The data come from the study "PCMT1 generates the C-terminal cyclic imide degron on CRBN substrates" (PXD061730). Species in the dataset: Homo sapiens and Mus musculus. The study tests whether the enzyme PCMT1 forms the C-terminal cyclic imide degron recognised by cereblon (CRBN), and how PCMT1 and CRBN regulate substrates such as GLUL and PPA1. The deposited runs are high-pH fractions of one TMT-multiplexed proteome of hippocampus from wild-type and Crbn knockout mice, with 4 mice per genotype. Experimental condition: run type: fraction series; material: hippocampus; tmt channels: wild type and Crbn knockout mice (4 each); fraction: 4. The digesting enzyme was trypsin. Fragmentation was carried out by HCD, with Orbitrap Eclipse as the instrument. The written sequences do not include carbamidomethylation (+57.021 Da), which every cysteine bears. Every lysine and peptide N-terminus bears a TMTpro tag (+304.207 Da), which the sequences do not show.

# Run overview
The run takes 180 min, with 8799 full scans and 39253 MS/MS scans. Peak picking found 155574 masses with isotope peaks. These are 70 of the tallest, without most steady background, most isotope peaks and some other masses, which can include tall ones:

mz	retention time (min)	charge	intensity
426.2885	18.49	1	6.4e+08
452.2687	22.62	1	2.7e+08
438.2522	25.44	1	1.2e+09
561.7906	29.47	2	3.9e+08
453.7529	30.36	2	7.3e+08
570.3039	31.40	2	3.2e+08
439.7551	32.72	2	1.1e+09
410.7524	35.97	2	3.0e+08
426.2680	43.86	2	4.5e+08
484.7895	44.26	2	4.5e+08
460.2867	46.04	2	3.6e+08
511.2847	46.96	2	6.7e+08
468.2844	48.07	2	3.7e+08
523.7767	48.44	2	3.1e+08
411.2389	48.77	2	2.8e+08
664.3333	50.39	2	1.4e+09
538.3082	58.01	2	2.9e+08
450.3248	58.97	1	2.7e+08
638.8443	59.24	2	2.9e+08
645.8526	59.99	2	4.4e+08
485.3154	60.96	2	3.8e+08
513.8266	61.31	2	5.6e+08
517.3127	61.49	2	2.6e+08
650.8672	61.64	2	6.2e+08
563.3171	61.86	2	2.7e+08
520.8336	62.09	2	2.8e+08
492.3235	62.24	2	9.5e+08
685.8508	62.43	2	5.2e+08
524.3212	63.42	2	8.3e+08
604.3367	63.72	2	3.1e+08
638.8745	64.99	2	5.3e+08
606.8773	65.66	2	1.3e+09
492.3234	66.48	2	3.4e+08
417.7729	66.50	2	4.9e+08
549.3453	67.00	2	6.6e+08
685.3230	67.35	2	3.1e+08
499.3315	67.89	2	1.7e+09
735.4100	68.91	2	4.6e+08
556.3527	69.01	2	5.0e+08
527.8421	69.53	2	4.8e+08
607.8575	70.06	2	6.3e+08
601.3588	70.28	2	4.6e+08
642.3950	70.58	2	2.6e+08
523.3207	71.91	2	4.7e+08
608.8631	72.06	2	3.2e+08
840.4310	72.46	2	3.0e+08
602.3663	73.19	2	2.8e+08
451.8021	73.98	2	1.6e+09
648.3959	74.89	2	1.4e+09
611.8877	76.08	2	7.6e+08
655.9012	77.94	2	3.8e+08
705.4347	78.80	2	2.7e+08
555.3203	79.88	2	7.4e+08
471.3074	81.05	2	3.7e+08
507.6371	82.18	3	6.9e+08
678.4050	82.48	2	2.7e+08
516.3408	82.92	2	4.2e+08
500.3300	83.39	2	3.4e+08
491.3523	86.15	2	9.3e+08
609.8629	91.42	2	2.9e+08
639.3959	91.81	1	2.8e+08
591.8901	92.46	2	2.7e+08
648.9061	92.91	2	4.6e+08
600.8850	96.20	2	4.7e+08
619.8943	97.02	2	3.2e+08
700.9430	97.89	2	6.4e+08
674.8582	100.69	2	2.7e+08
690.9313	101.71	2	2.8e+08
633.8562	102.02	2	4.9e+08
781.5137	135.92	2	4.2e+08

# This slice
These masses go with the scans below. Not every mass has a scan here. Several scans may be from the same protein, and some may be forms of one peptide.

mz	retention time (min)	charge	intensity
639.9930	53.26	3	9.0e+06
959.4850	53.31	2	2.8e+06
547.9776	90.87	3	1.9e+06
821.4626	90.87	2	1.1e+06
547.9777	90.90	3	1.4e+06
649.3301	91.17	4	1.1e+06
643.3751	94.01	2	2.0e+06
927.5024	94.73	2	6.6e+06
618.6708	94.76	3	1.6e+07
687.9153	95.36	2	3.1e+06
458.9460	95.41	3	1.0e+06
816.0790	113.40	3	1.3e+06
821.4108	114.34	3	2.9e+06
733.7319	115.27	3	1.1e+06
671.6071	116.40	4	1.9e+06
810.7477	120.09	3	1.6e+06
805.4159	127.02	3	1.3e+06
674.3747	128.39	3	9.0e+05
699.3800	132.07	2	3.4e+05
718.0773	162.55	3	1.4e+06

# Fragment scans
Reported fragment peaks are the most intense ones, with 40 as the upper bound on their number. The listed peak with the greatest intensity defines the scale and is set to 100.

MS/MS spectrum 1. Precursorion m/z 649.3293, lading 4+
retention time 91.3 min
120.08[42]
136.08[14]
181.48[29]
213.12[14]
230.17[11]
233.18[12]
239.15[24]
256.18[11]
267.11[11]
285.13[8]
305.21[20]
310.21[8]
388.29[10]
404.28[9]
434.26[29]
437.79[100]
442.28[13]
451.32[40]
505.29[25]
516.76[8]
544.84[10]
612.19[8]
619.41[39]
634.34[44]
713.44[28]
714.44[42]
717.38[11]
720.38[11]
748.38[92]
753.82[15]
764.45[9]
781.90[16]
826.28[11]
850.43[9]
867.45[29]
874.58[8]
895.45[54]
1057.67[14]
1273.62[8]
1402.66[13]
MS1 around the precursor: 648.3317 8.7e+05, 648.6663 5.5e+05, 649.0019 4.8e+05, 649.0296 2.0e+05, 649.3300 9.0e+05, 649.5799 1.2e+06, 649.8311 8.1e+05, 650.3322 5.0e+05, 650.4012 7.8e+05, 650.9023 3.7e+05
Possible peptides:
#1 EAENFHEDDDVDVRPAK (confident)
Peak annotations:
451.32: y1+
619.41: y3+
310.21: y3++
874.58: y5+
437.79: y5++
544.84: y7++
717.38: y10++
781.90: y11++
850.43: y12++
434.26: b1+
505.29: b2+
634.34: b3+
748.38: b4+
895.45: b5+
516.76: b6++
753.82: b10++
720.38: a4+
867.45: a5+
256.18: internal VR
267.11: internal HE
285.13: internal FH
120.08: imm(F)
305.21: tag ion

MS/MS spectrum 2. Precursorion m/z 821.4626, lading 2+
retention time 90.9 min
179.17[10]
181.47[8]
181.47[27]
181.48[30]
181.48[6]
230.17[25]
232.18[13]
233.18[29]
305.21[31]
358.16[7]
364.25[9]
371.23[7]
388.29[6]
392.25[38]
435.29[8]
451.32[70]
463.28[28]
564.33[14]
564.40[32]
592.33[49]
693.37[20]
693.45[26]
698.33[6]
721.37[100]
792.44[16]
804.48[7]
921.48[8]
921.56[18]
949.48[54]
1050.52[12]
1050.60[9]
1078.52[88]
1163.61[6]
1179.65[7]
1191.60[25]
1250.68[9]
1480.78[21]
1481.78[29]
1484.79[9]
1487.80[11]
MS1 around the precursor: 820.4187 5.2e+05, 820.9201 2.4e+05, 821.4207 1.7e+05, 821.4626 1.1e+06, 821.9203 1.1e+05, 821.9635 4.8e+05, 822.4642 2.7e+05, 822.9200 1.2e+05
Possible peptides:
#1 SAEEVEEIK (confident)
Peak annotations:
451.32: y1+
564.40: y2+
693.45: y3+
921.56: y5+
1050.60: y6+
1179.65: y7+
1250.68: y8+
392.25: b1+
463.28: b2+
592.33: b3+
721.37: b4+
949.48: b6+
1078.52: b7+
1191.60: b8+
804.48: y4-H2O+
364.25: a1+
435.29: a2+
564.33: a3+
693.37: a4+
921.48: a6+
1050.52: a7+
1163.61: a8+
358.16: internal EEV
305.21: tag ion

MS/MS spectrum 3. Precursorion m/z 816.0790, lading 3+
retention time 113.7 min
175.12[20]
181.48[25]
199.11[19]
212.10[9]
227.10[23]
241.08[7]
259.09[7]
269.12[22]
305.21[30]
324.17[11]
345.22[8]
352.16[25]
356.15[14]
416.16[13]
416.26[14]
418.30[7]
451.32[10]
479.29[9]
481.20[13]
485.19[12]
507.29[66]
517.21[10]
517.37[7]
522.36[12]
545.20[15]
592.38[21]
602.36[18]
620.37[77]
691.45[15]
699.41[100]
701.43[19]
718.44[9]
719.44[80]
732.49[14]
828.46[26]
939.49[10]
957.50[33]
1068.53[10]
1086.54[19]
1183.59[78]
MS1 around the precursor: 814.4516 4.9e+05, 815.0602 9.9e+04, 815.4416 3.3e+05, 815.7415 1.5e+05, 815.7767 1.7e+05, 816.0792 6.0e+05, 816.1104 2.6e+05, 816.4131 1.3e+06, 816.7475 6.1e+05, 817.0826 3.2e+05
Possible peptides:
#1 W(+15.99)IVP(+15.99)GGGMEPEEEPSVAAVR (possible)
#2 W(+15.99)IVPGGGM(+15.99)EPEEEPSVAAVR (possible)
Peak annotations (first sequence):
175.12: y1+
345.22: y3+
416.26: y4+
602.36: y6+
699.41: y7+
828.46: y8+
957.50: y9+
1086.54: y10+
1183.59: y11+
507.29: b1+
620.37: b2+
719.44: b3+
939.49: y9-H2O+
1068.53: y10-H2O+
701.43: b3-H2O+
479.29: a1+
592.38: a2+
691.45: a3+
199.11: internal EP-CO
227.10: internal EP
241.08: internal EE-H2O
259.09: internal EE
356.15: internal EPE
416.16: internal P(+15.99)GGGM
485.19: internal EPEE
545.20: internal P(+15.99)GGGME
305.21: tag ion

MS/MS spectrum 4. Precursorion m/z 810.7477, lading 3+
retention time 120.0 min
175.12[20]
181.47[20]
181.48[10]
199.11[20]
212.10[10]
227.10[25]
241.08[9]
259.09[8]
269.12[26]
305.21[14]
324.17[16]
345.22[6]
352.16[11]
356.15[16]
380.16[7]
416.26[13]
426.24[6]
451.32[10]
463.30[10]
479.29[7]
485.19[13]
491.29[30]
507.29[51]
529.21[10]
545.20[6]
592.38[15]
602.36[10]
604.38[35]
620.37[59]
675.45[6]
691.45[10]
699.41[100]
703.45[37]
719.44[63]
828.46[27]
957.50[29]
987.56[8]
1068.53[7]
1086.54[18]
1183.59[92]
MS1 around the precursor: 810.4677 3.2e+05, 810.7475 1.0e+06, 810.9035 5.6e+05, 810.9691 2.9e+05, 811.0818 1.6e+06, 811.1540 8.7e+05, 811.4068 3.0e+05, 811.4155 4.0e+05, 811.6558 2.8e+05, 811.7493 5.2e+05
Possible peptides:
#1 WIVPGGGM(+15.99)EPEEEPSVAAVR (likely)
#2 W(+15.99)IVPGGGMEPEEEPSVAAVR (unlikely)
#3 WIVP(+15.99)GGGMEPEEEPSVAAVR (unlikely)
Peak annotations (first sequence):
175.12: y1+
345.22: y3+
416.26: y4+
602.36: y6+
699.41: y7+
828.46: y8+
957.50: y9+
1086.54: y10+
1183.59: y11+
491.29: b1+
604.38: b2+
703.45: b3+
1068.53: y10-H2O+
463.30: a1+
675.45: a3+
199.11: internal EP-CO
212.10: internal PGG
227.10: internal EP
241.08: internal EE-H2O
259.09: internal EE
269.12: internal PGGG
356.15: internal EPE
426.24: internal PSVAA
485.19: internal EPEE
545.20: internal PGGGM(+15.99)E
305.21: tag ion

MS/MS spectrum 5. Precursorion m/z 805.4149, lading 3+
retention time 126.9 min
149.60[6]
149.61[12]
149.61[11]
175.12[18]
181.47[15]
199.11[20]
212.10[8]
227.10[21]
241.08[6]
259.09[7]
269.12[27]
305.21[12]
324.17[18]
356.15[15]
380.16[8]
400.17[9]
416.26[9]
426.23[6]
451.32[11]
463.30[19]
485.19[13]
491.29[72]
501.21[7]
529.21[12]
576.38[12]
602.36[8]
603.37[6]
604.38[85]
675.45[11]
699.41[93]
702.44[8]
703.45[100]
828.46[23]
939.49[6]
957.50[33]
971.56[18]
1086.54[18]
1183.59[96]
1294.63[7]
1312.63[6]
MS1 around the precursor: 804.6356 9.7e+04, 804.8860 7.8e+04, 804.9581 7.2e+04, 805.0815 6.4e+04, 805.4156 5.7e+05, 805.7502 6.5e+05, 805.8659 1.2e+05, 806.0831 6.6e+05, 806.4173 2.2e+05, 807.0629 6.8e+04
Possible peptides:
#1 WIVPGGGMEPEEEPSVAAVR (confident)
Peak annotations:
175.12: y1+
416.26: y4+
602.36: y6+
699.41: y7+
828.46: y8+
957.50: y9+
1086.54: y10+
1183.59: y11+
1312.63: y12+
491.29: b1+
604.38: b2+
703.45: b3+
971.56: b7+
939.49: y9-H2O+
1294.63: y12-H2O+
463.30: a1+
576.38: a2+
675.45: a3+
199.11: internal EP-CO
212.10: internal PGG
227.10: internal EP
241.08: internal EE-H2O
259.09: internal EE
269.12: internal PGGG
356.15: internal EPE
400.17: internal PGGGM
426.23: internal PSVAA
485.19: internal EPEE
529.21: internal PGGGME
305.21: tag ion

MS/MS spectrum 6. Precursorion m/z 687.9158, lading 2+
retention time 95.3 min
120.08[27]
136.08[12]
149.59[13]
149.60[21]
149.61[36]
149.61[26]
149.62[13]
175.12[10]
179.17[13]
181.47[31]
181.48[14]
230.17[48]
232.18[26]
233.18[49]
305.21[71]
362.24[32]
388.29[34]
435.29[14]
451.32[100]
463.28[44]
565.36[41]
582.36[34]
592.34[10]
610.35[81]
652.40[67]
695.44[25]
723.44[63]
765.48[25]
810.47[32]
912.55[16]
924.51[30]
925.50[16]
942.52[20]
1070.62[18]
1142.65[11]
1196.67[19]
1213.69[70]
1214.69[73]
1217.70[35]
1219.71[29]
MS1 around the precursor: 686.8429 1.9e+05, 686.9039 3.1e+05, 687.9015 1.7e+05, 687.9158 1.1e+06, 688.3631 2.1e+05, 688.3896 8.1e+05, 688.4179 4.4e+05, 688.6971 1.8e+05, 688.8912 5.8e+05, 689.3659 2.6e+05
Possible peptides:
#1 GTFLSNK (confident)
Peak annotations:
451.32: y1+
565.36: y2+
652.40: y3+
765.48: y4+
912.55: y5+
362.24: b1+
463.28: b2+
610.35: b3+
723.44: b4+
810.47: b5+
924.51: b6+
592.34: b3-H2O+
435.29: a2+
582.36: a3+
695.44: a4+
120.08: imm(F)
305.21: tag ion

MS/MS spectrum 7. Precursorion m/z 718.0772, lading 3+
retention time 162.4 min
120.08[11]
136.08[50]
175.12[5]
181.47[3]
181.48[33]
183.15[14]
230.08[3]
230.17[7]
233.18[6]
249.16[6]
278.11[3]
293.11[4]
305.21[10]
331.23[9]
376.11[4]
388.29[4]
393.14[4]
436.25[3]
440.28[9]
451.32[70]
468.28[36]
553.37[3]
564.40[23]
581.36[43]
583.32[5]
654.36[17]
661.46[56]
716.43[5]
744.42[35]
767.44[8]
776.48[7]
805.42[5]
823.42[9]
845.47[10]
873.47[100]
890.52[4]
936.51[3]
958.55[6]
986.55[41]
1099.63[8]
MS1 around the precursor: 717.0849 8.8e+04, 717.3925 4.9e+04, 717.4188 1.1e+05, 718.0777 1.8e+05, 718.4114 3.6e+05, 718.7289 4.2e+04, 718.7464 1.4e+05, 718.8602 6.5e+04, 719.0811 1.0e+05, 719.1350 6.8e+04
Possible peptides:
#1 YLYELLYNDPIK (confident)
Peak annotations:
451.32: y1+
564.40: y2+
661.46: y3+
331.23: y3++
776.48: y4+
890.52: y5+
468.28: b1+
581.36: b2+
744.42: b3+
873.47: b4+
986.55: b5+
1099.63: b6+
440.28: a1+
553.37: a2+
716.43: a3+
845.47: a4+
958.55: a5+
230.08: internal ND
278.11: internal YN
293.11: internal YE
393.14: internal YND
136.08: imm(Y)
305.21: tag ion

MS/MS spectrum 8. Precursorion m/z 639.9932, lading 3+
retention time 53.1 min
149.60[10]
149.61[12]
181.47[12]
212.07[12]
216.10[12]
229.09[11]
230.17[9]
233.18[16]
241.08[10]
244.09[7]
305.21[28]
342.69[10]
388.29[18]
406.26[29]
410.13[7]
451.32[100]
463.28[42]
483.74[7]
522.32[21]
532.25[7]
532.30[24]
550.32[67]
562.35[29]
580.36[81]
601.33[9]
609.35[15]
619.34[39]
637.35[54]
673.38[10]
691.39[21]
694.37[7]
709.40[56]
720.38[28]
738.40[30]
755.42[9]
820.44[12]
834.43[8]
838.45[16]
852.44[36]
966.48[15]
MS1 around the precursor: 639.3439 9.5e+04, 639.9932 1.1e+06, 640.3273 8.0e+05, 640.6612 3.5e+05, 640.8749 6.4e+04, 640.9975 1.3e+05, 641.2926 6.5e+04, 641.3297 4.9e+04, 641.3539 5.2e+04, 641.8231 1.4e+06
Possible peptides:
#1 TGSSTNNNEEEK (confident)
Peak annotations:
451.32: y1+
580.36: y2+
709.40: y3+
838.45: y4+
406.26: b1+
463.28: b2+
550.32: b3+
637.35: b4+
738.40: b5+
852.44: b6+
966.48: b7+
562.35: y2-H2O+
691.39: y3-H2O+
820.44: y4-H2O+
532.30: b3-H2O+
619.34: b4-H2O+
720.38: b5-H2O+
834.43: b6-H2O+
522.32: a3+
609.35: a4+
216.10: internal TN
229.09: internal NN
244.09: internal NE
305.21: tag ion

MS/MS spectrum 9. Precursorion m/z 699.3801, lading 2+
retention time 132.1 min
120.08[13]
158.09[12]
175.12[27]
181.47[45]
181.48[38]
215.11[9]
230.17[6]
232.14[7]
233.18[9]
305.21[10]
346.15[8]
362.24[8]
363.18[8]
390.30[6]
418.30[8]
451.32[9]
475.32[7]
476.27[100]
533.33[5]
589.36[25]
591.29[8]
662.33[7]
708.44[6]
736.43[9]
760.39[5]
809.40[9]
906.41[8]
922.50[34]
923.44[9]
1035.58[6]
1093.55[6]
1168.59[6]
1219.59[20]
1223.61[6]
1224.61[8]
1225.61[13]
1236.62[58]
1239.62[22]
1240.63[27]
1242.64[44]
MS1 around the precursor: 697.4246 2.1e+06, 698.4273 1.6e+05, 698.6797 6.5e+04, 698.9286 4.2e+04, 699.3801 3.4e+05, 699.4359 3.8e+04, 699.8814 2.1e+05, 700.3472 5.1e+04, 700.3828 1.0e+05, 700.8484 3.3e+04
Possible peptides:
#1 GLNFADLMGR (confident)
Peak annotations:
175.12: y1+
232.14: y2+
363.18: y3+
476.27: y4+
591.29: y5+
662.33: y6+
809.40: y7+
923.44: y8+
362.24: b1+
475.32: b2+
589.36: b3+
736.43: b4+
922.50: b6+
1035.58: b7+
158.09: y1-NH3+
215.11: y2-NH3+
346.15: y3-NH3+
906.41: y8-NH3+
708.44: a4+
120.08: imm(F)
305.21: tag ion

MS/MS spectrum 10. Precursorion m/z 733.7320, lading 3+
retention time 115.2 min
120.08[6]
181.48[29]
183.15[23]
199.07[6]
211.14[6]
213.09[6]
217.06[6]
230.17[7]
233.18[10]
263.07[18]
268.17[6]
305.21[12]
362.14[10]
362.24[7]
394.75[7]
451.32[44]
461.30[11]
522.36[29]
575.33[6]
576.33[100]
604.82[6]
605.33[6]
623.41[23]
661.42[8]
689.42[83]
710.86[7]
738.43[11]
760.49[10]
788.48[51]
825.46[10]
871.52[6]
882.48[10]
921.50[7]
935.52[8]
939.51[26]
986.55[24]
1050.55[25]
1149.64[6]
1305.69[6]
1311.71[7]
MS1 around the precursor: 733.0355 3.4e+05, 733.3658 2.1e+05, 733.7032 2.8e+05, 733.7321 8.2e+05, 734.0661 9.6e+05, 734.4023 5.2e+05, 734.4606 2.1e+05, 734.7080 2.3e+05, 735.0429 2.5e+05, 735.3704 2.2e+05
Possible peptides:
#1 GVDIVM(+15.99)DPLGGSDTAK (confident)
Peak annotations:
451.32: y1+
522.36: y2+
623.41: y3+
738.43: y4+
825.46: y5+
882.48: y6+
939.51: y7+
1149.64: y9+
575.33: y9++
362.24: b1+
461.30: b2+
576.33: b3+
689.42: b4+
788.48: b5+
935.52: b6+
1050.55: b7+
921.50: y7-H2O+
871.52: b6-CH4SO+
986.55: b7-CH4SO+
661.42: a4+
760.49: a5+
183.15: internal PL-CO
211.14: internal PL
213.09: internal DP
263.07: internal M(+15.99)D
268.17: internal PLG
362.14: internal VM(+15.99)D
305.21: tag ion

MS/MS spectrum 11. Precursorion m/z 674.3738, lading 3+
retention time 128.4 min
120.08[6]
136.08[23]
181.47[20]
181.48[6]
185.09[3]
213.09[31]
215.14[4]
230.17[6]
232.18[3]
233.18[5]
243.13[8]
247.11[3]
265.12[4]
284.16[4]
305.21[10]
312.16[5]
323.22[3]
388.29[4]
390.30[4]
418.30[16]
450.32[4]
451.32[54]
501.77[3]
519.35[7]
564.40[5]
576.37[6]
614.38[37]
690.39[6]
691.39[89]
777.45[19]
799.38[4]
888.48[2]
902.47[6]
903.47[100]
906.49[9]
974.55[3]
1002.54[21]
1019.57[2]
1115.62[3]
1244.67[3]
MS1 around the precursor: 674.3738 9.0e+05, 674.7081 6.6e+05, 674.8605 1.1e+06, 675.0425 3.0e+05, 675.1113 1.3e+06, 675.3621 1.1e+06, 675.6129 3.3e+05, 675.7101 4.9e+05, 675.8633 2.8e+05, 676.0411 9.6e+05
Possible peptides:
#1 LTGDPDVLEYYK (confident)
Peak annotations:
451.32: y1+
614.38: y2+
777.45: y3+
906.49: y4+
1019.57: y5+
418.30: b1+
519.35: b2+
576.37: b3+
691.39: b4+
903.47: b6+
1002.54: b7+
1115.62: b8+
1244.67: b9+
888.48: y4-H2O+
501.77: y5-NH3++
390.30: a1+
974.55: a7+
185.09: internal DP-CO
213.09: internal DP
215.14: internal LE-CO
243.13: internal LE
312.16: internal PDV
136.08: imm(Y)
305.21: tag ion

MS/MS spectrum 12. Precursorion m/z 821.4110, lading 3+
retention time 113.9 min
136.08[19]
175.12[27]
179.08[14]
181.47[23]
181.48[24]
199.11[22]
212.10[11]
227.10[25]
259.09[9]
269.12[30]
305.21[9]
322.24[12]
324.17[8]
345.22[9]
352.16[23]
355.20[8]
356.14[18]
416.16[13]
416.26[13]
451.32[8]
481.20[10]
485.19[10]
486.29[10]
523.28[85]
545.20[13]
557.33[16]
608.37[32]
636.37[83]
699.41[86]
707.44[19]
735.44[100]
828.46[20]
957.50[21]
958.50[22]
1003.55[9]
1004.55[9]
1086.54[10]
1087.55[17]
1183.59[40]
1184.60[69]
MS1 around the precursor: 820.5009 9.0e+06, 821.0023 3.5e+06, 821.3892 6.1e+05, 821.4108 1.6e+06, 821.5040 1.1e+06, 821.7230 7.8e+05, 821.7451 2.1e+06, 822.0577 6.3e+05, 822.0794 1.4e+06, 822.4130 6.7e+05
Relative to scan 5, the neutral mass is about 47.99 Da heavier. Recurring here: that scan's y1+, y4+, y7+, y8+, y9+, y10+ and y11+.
Possible peptides:
#1 W(+31.99)IVPGGGM(+15.99)EPEEEPSVAAVR (probable)
#2 W(+31.99)IVP(+15.99)GGGMEPEEEPSVAAVR (unlikely)
Peak annotations (first sequence):
175.12: y1+
345.22: y3+
416.26: y4+
699.41: y7+
828.46: y8+
957.50: y9+
1086.54: y10+
1183.59: y11+
523.28: b1+
636.37: b2+
735.44: b3+
1003.55: b7+
608.37: a2+
707.44: a3+
199.11: internal EP-CO
212.10: internal PGG
227.10: internal EP
259.09: internal EE
269.12: internal PGGG
355.20: internal PSVA
356.14: internal EPE
416.16: internal PGGGM(+15.99)
485.19: internal EPEE
545.20: internal PGGGM(+15.99)E
305.21: tag ion
958.50: y9+ isotope
1004.55: b7+ isotope

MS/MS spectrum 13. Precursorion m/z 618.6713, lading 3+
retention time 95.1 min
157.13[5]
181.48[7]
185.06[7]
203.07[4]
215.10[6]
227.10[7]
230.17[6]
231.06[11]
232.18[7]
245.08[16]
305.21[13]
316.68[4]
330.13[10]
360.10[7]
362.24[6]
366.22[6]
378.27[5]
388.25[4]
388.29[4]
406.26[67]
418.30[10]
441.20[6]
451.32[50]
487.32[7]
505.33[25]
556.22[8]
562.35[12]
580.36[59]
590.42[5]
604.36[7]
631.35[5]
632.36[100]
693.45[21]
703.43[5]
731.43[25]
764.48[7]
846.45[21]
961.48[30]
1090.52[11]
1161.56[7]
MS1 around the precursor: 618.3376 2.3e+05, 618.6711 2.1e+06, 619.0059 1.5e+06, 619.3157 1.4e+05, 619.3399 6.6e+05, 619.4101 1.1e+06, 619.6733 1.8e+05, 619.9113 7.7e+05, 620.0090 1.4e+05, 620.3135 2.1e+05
Possible peptides:
#1 TPEVDDEALEK (confident)
Peak annotations:
451.32: y1+
580.36: y2+
693.45: y3+
764.48: y4+
406.26: b1+
632.36: b3+
731.43: b4+
846.45: b5+
961.48: b6+
1090.52: b7+
1161.56: b8+
562.35: y2-H2O+
378.27: a1+
604.36: a3+
703.43: a4+
203.07: internal DD-CO
215.10: internal VD
227.10: internal PE
231.06: internal DD
245.08: internal DE
330.13: internal VDD
360.10: internal DDE
441.20: internal PEVD
556.22: internal PEVDD
305.21: tag ion

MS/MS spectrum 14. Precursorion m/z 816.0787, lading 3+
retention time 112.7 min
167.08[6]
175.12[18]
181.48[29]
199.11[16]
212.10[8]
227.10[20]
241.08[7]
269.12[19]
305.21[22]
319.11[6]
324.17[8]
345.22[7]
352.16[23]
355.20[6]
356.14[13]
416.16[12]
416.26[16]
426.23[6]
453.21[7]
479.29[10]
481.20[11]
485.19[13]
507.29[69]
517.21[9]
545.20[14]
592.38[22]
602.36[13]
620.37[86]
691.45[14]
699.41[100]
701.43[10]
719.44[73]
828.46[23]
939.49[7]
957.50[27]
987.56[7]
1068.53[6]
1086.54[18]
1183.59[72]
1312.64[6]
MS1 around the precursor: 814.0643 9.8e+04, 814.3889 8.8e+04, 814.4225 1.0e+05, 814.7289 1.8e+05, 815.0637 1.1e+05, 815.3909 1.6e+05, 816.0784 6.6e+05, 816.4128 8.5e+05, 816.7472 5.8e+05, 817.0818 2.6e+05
Relative to scan 12, the neutral mass is about 16.00 Da lighter. The peaks in common include scan 12's y1+, y3+, y4+, y7+, y8+, y9+, y10+ and y11+. Shifted by that mass: that scan's b1+ to 507.29, b2+ to 620.37, b3+ to 719.44, b7+ to 987.56.
Possible peptides:
#1 W(+15.99)IVPGGGM(+15.99)EPEEEPSVAAVR (probable)
#2 W(+15.99)IVP(+15.99)GGGMEPEEEPSVAAVR (unlikely)
Peak annotations (first sequence):
175.12: y1+
345.22: y3+
416.26: y4+
602.36: y6+
699.41: y7+
828.46: y8+
957.50: y9+
1086.54: y10+
1183.59: y11+
1312.64: y12+
507.29: b1+
620.37: b2+
719.44: b3+
987.56: b7+
939.49: y9-H2O+
1068.53: y10-H2O+
701.43: b3-H2O+
479.29: a1+
592.38: a2+
691.45: a3+
199.11: internal EP-CO
212.10: internal PGG
227.10: internal EP
269.12: internal PGGG
319.11: internal GGGM(+15.99)
355.20: internal PSVA
356.14: internal EPE
416.16: internal PGGGM(+15.99)
426.23: internal PSVAA
485.19: internal EPEE
545.20: internal PGGGM(+15.99)E
305.21: tag ion

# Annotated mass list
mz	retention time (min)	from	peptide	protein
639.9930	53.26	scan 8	TGSSTNNNEEEK	Gabbr1
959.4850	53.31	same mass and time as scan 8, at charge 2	TGSSTNNNEEEK	Gabbr1
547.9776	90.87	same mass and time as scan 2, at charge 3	SAEEVEEIK	Ppil4
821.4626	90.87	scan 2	SAEEVEEIK	Ppil4
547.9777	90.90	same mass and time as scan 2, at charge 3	SAEEVEEIK	Ppil4
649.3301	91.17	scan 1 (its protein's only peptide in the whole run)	EAENFHEDDDVDVRPAK	Nexn (rests on one peptide)
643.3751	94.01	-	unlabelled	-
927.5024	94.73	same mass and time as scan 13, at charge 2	TPEVDDEALEK	LGB of Bos taurus, a contaminant
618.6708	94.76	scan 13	TPEVDDEALEK	LGB of Bos taurus, a contaminant
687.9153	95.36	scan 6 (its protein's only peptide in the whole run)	GTFLSNK	Ipcef1 (rests on one peptide)
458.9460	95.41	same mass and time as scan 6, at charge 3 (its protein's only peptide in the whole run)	GTFLSNK	Ipcef1 (rests on one peptide)
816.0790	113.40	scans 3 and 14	W(+15.99)IVPGGGM(+15.99)EPEEEPSVAAVR (site uncertain)	Small ribosomal subunit protein eS10 (A0A3B2W864)
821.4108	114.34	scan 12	W(+31.99)IVPGGGM(+15.99)EPEEEPSVAAVR (site uncertain)	Small ribosomal subunit protein eS10 (A0A3B2W864)
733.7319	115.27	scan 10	GVDIVM(+15.99)DPLGGSDTAK	Vat1
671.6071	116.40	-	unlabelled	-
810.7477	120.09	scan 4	WIVPGGGM(+15.99)EPEEEPSVAAVR (site uncertain)	Small ribosomal subunit protein eS10 (A0A3B2W864)
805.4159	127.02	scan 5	WIVPGGGMEPEEEPSVAAVR	Small ribosomal subunit protein eS10 (A0A3B2W864)
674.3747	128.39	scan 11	LTGDPDVLEYYK	Gab1
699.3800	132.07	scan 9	GLNFADLMGR	Vat1
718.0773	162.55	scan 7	YLYELLYNDPIK	Gabbr1

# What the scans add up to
- Scans 7 and 8: 2 peptides of Gamma-aminobutyric acid type B receptor subunit 1 (Gabbr1, Q9WV18). These scans cover residues 227-238 and 875-886 of its 960 residues.
- Scans 9 and 10: 2 peptides of Synaptic vesicle membrane protein VAT-1 homolog (Vat1, Q62465). These scans cover residues 100-109 and 269-284 of its 406 residues.